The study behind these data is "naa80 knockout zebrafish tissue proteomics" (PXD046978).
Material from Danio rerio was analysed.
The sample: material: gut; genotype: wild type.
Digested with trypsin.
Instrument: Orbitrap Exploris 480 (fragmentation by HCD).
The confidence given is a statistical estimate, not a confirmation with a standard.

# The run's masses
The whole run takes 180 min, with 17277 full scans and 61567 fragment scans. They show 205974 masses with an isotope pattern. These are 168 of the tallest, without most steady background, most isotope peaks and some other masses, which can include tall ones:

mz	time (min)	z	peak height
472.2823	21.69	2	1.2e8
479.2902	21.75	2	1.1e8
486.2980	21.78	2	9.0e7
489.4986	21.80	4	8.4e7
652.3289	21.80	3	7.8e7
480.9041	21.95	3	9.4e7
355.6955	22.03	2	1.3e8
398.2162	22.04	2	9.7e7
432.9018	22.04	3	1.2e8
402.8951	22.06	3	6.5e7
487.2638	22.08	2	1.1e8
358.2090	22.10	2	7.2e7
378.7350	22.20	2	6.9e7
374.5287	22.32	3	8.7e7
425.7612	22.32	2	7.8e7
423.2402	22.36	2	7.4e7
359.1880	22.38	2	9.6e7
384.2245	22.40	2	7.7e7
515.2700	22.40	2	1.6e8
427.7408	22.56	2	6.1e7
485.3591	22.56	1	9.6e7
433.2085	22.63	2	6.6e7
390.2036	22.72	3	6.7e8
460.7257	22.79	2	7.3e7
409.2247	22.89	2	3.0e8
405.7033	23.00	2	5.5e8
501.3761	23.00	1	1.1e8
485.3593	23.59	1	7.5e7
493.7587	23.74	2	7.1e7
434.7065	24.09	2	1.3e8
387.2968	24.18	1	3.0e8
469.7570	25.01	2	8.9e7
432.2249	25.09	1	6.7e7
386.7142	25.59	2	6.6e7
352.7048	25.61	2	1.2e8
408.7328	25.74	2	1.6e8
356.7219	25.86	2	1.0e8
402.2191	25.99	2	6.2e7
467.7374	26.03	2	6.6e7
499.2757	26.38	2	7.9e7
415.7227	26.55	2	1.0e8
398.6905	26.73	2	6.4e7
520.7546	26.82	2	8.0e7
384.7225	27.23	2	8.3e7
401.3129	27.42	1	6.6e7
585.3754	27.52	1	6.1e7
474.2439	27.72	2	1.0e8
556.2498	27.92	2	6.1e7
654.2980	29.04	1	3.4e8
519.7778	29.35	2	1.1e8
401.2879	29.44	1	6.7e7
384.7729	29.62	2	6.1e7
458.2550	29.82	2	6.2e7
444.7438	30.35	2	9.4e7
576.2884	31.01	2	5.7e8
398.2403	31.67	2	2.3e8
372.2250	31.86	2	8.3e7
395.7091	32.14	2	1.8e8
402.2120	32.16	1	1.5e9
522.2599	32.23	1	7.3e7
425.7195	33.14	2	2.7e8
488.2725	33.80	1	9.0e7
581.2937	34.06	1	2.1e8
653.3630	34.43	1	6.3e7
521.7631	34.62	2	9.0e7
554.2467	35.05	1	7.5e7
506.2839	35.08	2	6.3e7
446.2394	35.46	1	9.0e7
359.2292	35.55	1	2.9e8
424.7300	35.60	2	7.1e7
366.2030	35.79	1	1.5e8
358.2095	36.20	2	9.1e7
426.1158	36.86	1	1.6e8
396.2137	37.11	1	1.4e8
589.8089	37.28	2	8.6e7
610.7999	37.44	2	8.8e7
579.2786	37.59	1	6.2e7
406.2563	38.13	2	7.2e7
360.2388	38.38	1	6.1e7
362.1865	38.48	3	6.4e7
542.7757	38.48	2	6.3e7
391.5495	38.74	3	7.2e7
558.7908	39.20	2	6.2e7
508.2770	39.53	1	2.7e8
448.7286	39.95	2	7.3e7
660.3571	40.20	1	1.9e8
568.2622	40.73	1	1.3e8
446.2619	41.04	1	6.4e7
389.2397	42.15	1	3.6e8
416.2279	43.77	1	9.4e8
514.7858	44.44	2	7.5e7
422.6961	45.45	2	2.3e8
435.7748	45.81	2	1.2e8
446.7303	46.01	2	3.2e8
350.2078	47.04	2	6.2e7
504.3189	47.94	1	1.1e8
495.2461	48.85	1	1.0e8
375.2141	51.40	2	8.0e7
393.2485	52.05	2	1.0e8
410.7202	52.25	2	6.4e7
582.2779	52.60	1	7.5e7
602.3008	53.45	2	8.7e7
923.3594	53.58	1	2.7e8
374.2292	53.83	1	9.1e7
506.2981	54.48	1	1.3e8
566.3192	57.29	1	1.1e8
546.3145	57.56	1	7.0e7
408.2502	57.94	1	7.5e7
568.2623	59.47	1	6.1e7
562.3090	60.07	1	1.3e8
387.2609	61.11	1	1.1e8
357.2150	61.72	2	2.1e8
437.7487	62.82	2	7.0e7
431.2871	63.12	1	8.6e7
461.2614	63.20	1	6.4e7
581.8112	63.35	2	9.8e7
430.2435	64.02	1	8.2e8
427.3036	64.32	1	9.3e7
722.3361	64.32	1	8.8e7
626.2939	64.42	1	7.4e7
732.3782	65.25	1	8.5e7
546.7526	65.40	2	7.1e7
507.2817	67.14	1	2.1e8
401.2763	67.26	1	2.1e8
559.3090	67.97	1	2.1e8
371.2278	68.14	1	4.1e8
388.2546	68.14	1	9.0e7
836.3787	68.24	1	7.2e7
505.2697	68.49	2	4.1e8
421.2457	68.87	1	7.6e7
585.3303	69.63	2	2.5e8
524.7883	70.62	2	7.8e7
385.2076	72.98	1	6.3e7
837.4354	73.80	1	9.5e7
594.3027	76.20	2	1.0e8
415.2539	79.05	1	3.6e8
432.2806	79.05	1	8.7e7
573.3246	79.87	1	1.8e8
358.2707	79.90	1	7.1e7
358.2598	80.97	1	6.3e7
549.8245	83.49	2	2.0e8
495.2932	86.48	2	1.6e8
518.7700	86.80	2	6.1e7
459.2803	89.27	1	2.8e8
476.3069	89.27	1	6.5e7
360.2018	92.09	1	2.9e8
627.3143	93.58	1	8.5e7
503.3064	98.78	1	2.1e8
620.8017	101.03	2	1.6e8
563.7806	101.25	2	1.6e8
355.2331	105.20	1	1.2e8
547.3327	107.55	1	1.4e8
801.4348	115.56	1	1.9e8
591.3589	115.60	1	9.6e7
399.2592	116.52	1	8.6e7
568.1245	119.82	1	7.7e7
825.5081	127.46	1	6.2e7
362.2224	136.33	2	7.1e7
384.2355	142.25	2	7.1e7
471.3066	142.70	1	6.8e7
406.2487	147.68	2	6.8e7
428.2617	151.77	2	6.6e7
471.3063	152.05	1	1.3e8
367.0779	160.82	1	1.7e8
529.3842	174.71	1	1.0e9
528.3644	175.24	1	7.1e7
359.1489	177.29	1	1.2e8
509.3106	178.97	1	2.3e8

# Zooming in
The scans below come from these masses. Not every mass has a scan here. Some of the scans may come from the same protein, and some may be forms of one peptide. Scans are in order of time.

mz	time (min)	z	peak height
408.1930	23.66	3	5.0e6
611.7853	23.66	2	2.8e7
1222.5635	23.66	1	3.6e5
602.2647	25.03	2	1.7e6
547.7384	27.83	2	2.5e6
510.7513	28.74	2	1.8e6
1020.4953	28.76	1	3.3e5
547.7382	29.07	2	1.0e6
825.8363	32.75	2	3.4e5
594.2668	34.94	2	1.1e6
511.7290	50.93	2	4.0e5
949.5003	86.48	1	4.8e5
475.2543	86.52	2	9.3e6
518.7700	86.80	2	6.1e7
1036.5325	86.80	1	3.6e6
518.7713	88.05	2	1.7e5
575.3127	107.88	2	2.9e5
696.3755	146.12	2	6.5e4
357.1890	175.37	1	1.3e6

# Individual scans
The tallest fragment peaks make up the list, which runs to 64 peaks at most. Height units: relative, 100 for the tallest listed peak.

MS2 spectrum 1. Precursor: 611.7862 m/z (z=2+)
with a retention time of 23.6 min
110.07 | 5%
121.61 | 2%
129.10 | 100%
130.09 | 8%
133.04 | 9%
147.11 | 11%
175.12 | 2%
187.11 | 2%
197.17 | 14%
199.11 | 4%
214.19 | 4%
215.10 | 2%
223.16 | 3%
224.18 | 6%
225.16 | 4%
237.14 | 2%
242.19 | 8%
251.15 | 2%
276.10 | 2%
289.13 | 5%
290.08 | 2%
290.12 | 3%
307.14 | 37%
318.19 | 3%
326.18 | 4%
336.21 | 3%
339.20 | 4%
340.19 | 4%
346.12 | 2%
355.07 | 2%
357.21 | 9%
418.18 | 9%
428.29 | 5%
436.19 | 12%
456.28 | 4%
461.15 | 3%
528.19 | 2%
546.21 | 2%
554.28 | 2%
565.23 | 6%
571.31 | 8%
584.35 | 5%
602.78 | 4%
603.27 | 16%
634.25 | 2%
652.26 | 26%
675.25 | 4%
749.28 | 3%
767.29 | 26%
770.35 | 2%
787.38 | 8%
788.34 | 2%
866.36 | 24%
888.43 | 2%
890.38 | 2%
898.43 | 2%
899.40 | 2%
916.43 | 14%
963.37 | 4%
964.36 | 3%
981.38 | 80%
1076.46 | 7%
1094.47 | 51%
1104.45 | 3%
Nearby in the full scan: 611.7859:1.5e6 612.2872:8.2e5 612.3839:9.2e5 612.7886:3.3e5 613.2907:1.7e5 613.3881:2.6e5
Best hit: KLDVDSEEC[+57.0215]K, 0.99
Explained peaks: {"129.10": "y1-H2O", "130.09": "y1-NH3", "133.04": "immonium C(cam)", "147.11": "y1", "187.11": "int. DV-CO", "214.19": "a2", "215.10": "int. DV", "224.18": "b2-H2O", "225.16": "b2-NH3", "242.19": "b2", "289.13": "y2-H2O", "290.08": "int. EC[+57.0215]", "290.12": "y2-NH3", "307.14": "y2", "339.20": "b3-H2O", "340.19": "b3-NH3", "346.12": "int. SEE", "357.21": "b3", "418.18": "y3-H2O", "428.29": "a4", "436.19": "y3", "456.28": "b4", "461.15": "int. DSEE", "554.28": "b5-NH3", "565.23": "y4", "571.31": "b5", "602.78": "p-H2O++", "603.27": "p-NH3++", "634.25": "y5-H2O", "652.26": "y5", "749.28": "y6-H2O", "767.29": "y6", "787.38": "b7", "866.36": "y7", "888.43": "a8", "899.40": "b8-NH3", "916.43": "b8", "963.37": "y8-H2O", "964.36": "y8-NH3", "981.38": "y8", "1076.46": "b9", "1094.47": "y9"}

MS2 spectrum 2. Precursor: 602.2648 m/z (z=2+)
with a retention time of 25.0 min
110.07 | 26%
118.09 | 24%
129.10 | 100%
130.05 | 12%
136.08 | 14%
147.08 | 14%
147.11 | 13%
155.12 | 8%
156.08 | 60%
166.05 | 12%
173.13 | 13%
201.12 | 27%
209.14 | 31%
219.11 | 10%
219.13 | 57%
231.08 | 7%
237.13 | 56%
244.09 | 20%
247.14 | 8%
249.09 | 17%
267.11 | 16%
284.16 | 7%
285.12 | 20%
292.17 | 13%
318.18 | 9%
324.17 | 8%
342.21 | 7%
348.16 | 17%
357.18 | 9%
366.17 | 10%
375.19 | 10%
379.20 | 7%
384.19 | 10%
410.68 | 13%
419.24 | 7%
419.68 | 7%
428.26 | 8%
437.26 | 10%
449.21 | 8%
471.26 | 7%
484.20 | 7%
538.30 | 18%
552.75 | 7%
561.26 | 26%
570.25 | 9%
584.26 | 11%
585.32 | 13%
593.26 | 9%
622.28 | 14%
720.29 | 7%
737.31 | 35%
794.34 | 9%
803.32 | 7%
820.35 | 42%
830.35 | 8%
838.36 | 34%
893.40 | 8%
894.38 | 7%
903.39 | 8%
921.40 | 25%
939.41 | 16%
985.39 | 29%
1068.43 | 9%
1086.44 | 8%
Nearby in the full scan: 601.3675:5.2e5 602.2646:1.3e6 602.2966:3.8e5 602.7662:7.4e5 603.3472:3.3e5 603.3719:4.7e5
Best hit: KYSNEDTM[+15.9949]TV, 0.99
Explained peaks: {"118.09": "y1", "136.08": "immonium Y", "201.12": "y2-H2O", "219.13": "y2", "292.17": "b2", "348.16": "y3-H2O", "366.17": "y3", "379.20": "b3", "410.68": "b7-H2O++", "419.68": "b7++", "449.21": "y4-H2O", "484.20": "b8-H2O++", "593.26": "p-H2O++", "622.28": "b5", "720.29": "b6-NH3", "737.31": "b6", "820.35": "b7-H2O", "838.36": "b7", "921.40": "b8-CH4SO", "985.39": "b8", "1068.43": "b9-H2O", "1086.44": "b9"}

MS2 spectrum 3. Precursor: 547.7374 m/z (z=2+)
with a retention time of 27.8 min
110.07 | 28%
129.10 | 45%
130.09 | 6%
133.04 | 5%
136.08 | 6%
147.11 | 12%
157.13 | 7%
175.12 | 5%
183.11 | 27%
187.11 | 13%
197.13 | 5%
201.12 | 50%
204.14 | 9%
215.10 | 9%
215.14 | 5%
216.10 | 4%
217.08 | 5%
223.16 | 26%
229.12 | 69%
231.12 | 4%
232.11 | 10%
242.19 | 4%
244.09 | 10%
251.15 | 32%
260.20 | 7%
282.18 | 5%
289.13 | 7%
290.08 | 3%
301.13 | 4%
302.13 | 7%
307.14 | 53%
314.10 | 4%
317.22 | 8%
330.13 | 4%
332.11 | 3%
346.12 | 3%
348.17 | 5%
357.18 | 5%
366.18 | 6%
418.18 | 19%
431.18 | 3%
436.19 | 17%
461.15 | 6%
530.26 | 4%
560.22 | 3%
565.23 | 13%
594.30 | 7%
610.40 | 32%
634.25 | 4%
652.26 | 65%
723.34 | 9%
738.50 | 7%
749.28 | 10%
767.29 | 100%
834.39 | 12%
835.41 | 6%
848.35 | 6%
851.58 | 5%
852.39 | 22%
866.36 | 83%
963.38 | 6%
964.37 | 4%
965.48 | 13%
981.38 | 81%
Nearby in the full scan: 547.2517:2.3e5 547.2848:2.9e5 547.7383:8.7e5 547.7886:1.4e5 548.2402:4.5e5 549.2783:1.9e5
Compared with scan 1, the neutral mass is about 128.10 Da lighter. The peaks in common include that scan's y1, y2, y3, y4, y5, y6, y7 and y8. Shifted by that mass: that scan's b3 to 229.12 (b2 here).
Best hit: LDVDSEEC[+57.0215]K, 0.99
Explained peaks: {"129.10": "y1-H2O", "130.09": "y1-NH3", "133.04": "immonium C(cam)", "147.11": "y1", "187.11": "int. DV-CO", "201.12": "a2", "215.10": "int. DV", "217.08": "int. SE", "229.12": "b2", "289.13": "y2-H2O", "290.08": "int. EC[+57.0215]", "302.13": "int. VDS", "307.14": "y2", "314.10": "int. DSE-H2O", "330.13": "int. DVD", "332.11": "int. DSE", "346.12": "int. SEE", "418.18": "y3-H2O", "431.18": "int. VDSE", "436.19": "y3", "461.15": "int. DSEE", "565.23": "y4", "634.25": "y5-H2O", "652.26": "y5", "749.28": "y6-H2O", "767.29": "y6", "848.35": "y7-H2O", "866.36": "y7", "963.38": "y8-H2O", "981.38": "y8"}
Probably mixed in: KLEEAFNSR, charge 2, m/z 547.29; its peaks: y1 175.12, b2 242.19, y5 594.30, y6 723.34, y7 852.39, y8 965.48

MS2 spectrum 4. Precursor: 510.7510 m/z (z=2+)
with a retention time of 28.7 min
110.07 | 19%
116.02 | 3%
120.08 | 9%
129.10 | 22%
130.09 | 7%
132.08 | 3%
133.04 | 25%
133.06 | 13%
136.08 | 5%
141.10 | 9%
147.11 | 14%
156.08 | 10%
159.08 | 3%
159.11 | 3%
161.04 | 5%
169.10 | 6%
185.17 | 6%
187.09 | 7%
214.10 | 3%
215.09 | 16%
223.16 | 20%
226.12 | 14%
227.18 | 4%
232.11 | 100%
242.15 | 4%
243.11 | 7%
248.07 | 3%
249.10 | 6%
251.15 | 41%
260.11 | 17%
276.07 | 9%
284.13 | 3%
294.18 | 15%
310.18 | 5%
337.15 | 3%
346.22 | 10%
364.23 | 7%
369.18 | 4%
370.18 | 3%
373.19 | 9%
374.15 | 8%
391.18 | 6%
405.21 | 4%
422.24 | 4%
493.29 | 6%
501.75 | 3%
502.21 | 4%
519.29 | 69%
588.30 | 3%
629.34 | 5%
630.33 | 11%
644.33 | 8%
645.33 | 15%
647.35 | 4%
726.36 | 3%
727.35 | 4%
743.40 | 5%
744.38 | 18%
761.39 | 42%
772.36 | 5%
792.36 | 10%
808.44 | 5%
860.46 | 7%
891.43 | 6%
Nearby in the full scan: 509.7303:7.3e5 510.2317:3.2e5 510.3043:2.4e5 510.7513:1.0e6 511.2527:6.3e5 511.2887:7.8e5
Best hit: C[+57.0215]VNQPQFK, 0.99
Explained peaks: {"120.08": "immonium F", "129.10": "y1-H2O", "130.09": "y1-NH3", "133.04": "a1", "147.11": "y1", "226.12": "int. QP", "232.11": "a2", "243.11": "int. NQ", "260.11": "b2", "294.18": "y2", "373.19": "int. PQF", "374.15": "b3", "405.21": "y3-NH3", "422.24": "y3", "502.21": "b4", "519.29": "y4", "630.33": "y5-NH3", "647.35": "y5", "761.39": "y6", "860.46": "y7"}

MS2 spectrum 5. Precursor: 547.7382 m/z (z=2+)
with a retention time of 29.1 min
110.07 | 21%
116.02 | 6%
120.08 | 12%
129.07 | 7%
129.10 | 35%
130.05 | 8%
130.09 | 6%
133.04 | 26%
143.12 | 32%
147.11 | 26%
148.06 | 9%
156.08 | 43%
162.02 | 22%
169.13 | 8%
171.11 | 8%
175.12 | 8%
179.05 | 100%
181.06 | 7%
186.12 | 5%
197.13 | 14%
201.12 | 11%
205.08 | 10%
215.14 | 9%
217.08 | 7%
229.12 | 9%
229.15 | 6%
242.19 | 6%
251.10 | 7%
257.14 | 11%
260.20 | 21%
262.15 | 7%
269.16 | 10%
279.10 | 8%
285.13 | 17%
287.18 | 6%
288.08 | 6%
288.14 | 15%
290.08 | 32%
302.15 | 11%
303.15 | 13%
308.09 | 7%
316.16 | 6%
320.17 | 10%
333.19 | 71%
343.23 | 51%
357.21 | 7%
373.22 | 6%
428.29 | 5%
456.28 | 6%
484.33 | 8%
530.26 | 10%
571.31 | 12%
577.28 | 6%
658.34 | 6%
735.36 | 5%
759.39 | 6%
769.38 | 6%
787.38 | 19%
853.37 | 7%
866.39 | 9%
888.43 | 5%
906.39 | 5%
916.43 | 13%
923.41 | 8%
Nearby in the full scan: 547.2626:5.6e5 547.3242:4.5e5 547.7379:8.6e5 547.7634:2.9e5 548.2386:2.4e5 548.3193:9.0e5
Against scan 1, this peptide measures about 128.10 Da lighter. Shared peaks include that scan's b2, b3, b4, b5, b7 and b8. Moved by the same mass: that scan's y2 to 179.05 (y1 here), y3 to 308.09 (y2 here).
Best hit: KLDVDSEEC[+57.0215], 0.99
Explained peaks: {"133.04": "immonium C(cam)", "179.05": "y1", "242.19": "b2", "290.08": "y2-H2O", "308.09": "y2", "357.21": "b3", "428.29": "a4", "456.28": "b4", "571.31": "b5", "658.34": "b6", "759.39": "a7", "769.38": "b7-H2O", "787.38": "b7", "888.43": "a8", "916.43": "b8"}

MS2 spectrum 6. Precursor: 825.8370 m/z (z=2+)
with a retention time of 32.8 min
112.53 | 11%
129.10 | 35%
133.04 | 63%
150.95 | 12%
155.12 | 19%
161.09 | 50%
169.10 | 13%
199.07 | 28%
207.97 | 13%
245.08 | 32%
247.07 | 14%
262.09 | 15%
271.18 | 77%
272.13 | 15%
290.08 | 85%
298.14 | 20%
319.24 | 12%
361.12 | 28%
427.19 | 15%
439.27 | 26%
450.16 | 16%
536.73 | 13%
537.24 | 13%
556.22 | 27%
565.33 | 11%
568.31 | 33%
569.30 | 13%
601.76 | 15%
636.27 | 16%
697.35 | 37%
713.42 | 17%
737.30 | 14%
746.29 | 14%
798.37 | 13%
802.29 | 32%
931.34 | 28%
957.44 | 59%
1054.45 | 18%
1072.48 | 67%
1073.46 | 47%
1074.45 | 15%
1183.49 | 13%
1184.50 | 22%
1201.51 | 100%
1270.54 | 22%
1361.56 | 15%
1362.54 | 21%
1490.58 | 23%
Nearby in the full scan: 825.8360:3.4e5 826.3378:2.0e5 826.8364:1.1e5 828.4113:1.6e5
Best hit: KAAPAEEEMDEC[+57.0215]EAA, 0.99
Explained peaks: {"133.04": "immonium C(cam)", "161.09": "y2", "169.10": "int. AP", "245.08": "int. DE", "271.18": "b3", "272.13": "y3-H2O", "290.08": "int. EC[+57.0215]", "298.14": "int. PAE", "361.12": "int. C[+57.0215]EA", "427.19": "int. PAEE", "439.27": "b5", "450.16": "y4", "536.73": "b10++", "537.24": "b10++ M+1", "568.31": "b6", "697.35": "b7", "957.44": "b9", "1054.45": "b10-H2O", "1072.48": "b10", "1183.49": "b11-H2O", "1184.50": "b11-NH3", "1201.51": "b11", "1361.56": "b12", "1490.58": "b13"}

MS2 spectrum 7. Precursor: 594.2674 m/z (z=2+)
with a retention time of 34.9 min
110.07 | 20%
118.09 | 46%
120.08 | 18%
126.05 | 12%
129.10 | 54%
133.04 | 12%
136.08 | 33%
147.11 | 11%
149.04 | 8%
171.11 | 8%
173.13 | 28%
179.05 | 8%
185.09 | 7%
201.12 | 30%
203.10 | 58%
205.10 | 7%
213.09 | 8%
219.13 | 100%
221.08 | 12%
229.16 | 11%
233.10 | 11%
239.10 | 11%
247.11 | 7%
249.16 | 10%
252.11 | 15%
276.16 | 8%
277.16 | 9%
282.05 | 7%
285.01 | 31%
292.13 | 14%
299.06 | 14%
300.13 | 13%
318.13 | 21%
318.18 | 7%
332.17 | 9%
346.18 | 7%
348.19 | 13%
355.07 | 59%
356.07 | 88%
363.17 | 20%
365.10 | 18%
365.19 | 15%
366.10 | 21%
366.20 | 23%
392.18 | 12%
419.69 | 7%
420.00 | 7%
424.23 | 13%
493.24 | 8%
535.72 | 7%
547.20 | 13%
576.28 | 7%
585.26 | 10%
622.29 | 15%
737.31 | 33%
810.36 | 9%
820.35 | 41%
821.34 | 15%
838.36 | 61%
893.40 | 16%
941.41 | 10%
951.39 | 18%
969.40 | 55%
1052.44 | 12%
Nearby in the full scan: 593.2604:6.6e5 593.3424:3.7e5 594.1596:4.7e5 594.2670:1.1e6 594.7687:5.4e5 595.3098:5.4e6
Against scan 2, the neutral mass is about 15.99 Da lighter. The peaks in common include that scan's b5, b6, b7, b7++, y1 and y2. Moved by the same mass: scan 2's b8 to 969.40.
Best hit: KYSNEDTMTV, 0.99
Explained peaks: {"118.09": "y1", "136.08": "immonium Y", "201.12": "y2-H2O", "219.13": "y2", "332.17": "y3-H2O", "419.69": "b7++", "493.24": "b4", "535.72": "b9++", "585.26": "p-H2O++", "622.29": "b5", "737.31": "b6", "810.36": "a7", "820.35": "b7-H2O", "821.34": "b7-NH3", "838.36": "b7", "941.41": "a8", "951.39": "b8-H2O", "969.40": "b8", "1052.44": "b9-H2O"}

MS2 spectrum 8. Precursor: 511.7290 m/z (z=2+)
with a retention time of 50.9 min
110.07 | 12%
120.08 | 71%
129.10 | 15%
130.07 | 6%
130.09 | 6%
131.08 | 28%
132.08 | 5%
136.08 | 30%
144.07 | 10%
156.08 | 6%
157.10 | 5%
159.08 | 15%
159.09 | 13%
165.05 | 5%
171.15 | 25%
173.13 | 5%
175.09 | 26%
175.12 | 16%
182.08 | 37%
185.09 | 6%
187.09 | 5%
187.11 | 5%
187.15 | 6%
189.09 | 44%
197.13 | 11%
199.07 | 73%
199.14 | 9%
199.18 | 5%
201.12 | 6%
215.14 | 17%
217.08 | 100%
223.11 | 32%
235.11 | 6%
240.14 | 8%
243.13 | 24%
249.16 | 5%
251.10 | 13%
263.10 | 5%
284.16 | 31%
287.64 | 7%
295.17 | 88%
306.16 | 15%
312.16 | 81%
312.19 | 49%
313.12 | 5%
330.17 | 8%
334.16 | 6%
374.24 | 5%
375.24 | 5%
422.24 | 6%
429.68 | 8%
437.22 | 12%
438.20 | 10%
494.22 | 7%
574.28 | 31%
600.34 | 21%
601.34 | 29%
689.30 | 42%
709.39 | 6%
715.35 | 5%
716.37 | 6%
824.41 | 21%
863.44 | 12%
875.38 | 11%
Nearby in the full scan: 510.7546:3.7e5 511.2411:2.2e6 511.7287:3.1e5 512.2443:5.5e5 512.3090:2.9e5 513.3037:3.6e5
Best hit: FWDHFDR, 0.70; anything else, 0.30
Explained peaks: {"110.07": "immonium H", "120.08": "immonium F", "159.09": "immonium W", "175.12": "y1", "287.64": "y4++", "306.16": "a2", "334.16": "b2", "429.68": "y6-NH3++", "437.22": "y3", "438.20": "y6++", "574.28": "y4", "689.30": "y5", "875.38": "y6"}

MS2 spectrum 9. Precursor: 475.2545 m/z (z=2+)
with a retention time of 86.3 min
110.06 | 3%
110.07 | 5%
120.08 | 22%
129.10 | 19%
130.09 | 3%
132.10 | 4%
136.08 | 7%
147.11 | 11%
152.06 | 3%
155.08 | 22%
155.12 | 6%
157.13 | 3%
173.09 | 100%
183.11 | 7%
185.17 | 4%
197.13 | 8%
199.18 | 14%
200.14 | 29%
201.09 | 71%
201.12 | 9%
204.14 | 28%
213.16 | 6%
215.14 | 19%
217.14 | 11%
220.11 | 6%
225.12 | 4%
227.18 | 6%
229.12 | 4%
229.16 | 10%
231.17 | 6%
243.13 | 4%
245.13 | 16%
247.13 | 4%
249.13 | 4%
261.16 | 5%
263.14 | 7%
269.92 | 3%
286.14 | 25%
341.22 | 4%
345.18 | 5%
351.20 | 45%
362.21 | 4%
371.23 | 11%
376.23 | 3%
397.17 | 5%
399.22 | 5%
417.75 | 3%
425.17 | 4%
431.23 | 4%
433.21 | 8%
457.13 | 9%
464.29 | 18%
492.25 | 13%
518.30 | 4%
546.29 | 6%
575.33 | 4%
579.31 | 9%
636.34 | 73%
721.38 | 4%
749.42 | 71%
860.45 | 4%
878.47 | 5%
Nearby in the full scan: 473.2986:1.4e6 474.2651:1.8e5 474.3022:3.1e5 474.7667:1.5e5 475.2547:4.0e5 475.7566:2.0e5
Best hit: AELGDIFGK, 0.99
Explained peaks: {"120.08": "immonium F", "129.10": "y1-H2O", "130.09": "y1-NH3", "147.11": "y1", "173.09": "a2", "201.09": "b2", "201.12": "int. DI-CO", "204.14": "y2", "215.14": "int. EL-CO", "225.12": "int. EL-H2O", "229.12": "int. DI", "243.13": "int. EL", "261.16": "int. IF", "286.14": "int. LGD", "351.20": "y3", "399.22": "int. LGDI", "433.21": "int. GDIF", "464.29": "y4", "579.31": "y5", "636.34": "y6", "749.42": "y7", "860.45": "y8-H2O", "878.47": "y8"}

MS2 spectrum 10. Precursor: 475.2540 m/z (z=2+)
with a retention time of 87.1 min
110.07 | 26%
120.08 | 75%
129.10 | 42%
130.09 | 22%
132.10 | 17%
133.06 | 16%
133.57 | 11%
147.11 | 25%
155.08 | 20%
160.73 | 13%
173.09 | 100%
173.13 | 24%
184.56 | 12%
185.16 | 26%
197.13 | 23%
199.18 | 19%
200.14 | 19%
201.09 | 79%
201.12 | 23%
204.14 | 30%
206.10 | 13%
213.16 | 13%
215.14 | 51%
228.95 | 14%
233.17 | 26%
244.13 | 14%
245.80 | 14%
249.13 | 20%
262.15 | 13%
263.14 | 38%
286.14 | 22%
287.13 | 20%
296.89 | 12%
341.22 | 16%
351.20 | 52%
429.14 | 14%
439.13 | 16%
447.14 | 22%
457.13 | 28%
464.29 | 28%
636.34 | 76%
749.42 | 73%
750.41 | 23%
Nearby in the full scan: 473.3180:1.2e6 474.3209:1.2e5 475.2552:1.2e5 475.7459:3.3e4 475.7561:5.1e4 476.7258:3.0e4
Same precursor as scan 9. Recurring here: scan 9's b2, y1, y2, y3, y4, y6 and y7.
Best hit: AELGDIFGK, 0.99
Explained peaks: {"120.08": "immonium F", "129.10": "y1-H2O", "130.09": "y1-NH3", "147.11": "y1", "173.09": "a2", "201.09": "b2", "204.14": "y2", "286.14": "int. LGD", "351.20": "y3", "464.29": "y4", "636.34": "y6", "749.42": "y7"}

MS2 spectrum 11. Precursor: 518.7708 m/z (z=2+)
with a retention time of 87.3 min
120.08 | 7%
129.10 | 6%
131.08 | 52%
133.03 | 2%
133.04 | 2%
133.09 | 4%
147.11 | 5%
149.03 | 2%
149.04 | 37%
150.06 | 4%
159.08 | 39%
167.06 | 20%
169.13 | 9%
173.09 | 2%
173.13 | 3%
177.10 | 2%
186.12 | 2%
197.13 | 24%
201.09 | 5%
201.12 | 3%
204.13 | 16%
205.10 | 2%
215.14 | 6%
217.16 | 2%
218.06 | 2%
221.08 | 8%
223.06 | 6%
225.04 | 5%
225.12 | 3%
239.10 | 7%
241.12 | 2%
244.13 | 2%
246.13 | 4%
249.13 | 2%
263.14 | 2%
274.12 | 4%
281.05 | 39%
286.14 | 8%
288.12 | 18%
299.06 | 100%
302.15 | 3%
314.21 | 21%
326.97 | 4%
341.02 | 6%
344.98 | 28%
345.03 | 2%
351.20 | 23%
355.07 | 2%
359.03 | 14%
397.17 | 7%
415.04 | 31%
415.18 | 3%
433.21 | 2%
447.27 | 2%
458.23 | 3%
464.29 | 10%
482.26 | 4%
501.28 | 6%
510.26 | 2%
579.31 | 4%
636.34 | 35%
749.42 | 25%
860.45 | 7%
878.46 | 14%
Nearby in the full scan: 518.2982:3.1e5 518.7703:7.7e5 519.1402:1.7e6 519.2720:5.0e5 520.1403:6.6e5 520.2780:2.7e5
Relative to scan 9, this peptide measures about 87.03 Da heavier. The peaks in common include that scan's y1, y2, y3, y4, y5, y6, y7 and y8. Moved by the same mass: that scan's b2 to 288.12 (b3 here).
Best hit: SAELGDIFGK, 0.99
Explained peaks: {"120.08": "immonium F", "129.10": "y1-H2O", "131.08": "a2", "147.11": "y1", "159.08": "b2", "186.12": "y2-H2O", "204.13": "y2", "286.14": "int. LGD", "288.12": "b3", "351.20": "y3", "415.18": "int. ELGD", "458.23": "b5", "464.29": "y4", "510.26": "p-NH3++", "579.31": "y5", "636.34": "y6", "749.42": "y7", "860.45": "y8-H2O", "878.46": "y8"}

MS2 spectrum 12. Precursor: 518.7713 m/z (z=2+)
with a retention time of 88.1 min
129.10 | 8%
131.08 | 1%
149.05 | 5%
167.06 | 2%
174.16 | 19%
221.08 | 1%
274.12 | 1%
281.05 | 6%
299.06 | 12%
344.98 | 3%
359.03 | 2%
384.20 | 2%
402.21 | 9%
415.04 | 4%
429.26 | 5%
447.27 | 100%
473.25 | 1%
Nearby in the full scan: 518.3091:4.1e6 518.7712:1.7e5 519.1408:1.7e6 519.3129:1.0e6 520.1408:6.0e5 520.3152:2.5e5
Best hit: SAELGDIFGK, 0.50; anything else, 0.50
Explained peaks: {"129.10": "y1-H2O", "131.08": "a2"}

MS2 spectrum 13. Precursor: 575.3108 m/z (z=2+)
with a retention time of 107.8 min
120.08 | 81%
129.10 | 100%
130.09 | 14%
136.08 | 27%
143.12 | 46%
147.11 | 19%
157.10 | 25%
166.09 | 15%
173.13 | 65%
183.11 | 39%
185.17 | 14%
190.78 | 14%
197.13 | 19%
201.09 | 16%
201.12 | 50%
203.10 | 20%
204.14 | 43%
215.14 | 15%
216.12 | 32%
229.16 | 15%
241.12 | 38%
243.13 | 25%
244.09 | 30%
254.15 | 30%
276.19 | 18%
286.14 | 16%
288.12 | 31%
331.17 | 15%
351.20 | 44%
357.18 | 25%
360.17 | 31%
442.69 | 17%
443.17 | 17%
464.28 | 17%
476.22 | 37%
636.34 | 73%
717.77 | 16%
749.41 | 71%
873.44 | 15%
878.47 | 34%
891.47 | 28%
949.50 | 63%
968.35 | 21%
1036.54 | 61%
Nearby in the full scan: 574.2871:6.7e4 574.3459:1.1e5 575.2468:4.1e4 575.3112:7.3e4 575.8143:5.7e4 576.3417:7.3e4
Relative to scan 11, the neutral mass is about 113.08 Da heavier. Shared peaks include scan 11's y1, y2, y3, y4, y6, y7 and y8.
Best hit: LSAELGDIFGK, 0.99
Explained peaks: {"120.08": "immonium F", "129.10": "y1-H2O", "130.09": "y1-NH3", "147.11": "y1", "173.13": "a2", "183.11": "b2-H2O", "201.09": "int. AE", "201.12": "b2", "204.14": "y2", "215.14": "int. EL-CO", "243.13": "int. EL", "254.15": "b3-H2O", "286.14": "int. LGD", "288.12": "int. SAE", "351.20": "y3", "464.28": "y4", "636.34": "y6", "749.41": "y7", "878.47": "y8", "949.50": "y9", "1036.54": "y10"}

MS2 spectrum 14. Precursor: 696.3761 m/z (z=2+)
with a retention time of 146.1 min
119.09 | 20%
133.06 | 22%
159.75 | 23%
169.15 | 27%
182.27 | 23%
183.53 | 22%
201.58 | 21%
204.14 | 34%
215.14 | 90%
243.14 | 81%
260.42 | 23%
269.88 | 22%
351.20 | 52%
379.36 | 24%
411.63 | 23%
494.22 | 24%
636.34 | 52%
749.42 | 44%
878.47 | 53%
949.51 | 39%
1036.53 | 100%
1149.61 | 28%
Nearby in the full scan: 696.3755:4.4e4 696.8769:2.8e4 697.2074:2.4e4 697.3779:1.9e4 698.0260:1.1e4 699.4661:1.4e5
Relative to scan 13, this peptide measures about 242.13 Da heavier. Recurring here: scan 13's y2, y3, y6, y7, y8, y9 and y10.
Best hit: ELLSAELGDIFGK, 0.99
Explained peaks: {"204.14": "y2", "215.14": "a2", "243.14": "b2", "351.20": "y3", "636.34": "y6", "749.42": "y7", "878.47": "y8", "949.51": "y9", "1036.53": "y10", "1149.61": "y11"}

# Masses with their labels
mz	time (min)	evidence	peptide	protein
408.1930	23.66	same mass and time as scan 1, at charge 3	KLDVDSEEC[+57.0215]K	eef1g
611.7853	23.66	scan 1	KLDVDSEEC[+57.0215]K	eef1g
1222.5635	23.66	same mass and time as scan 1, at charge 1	KLDVDSEEC[+57.0215]K	eef1g
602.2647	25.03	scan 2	KYSNEDTM[+15.9949]TV	eef1g
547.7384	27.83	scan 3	LDVDSEEC[+57.0215]K	eef1g
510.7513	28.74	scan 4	C[+57.0215]VNQPQFK	eef1g
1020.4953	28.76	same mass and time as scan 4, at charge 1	C[+57.0215]VNQPQFK	eef1g
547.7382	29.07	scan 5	KLDVDSEEC[+57.0215]	eef1g
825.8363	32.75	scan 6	KAAPAEEEMDEC[+57.0215]EAA	eef1g
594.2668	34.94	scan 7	KYSNEDTMTV	eef1g
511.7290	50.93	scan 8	FWDHFDR (uncertain)	eef1g, if the peptide is right
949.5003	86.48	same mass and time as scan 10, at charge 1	AELGDIFGK	icn
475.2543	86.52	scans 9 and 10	AELGDIFGK	icn
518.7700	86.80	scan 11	SAELGDIFGK	icn
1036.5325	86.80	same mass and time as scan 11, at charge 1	SAELGDIFGK	icn
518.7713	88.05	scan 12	SAELGDIFGK (uncertain)	icn, if the peptide is right
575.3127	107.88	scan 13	LSAELGDIFGK	icn
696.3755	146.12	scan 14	ELLSAELGDIFGK	icn
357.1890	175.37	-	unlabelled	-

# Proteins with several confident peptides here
- Scans 1, 2, 3, 4, 5, 6 and 7: 6 peptides of Elongation factor 1-gamma (eef1g, Q6PE25). These scans cover residues 194-201, 260-274, 301-310 and 406-415 of its 442 residues. Scan 8 may belong here too.
- Scans 9, 10, 11, 13 and 14: 4 peptides of Protein S100 (icn, Q6XG62). These scans cover residues 37-49 of its 95 residues. Scan 12 may belong here too.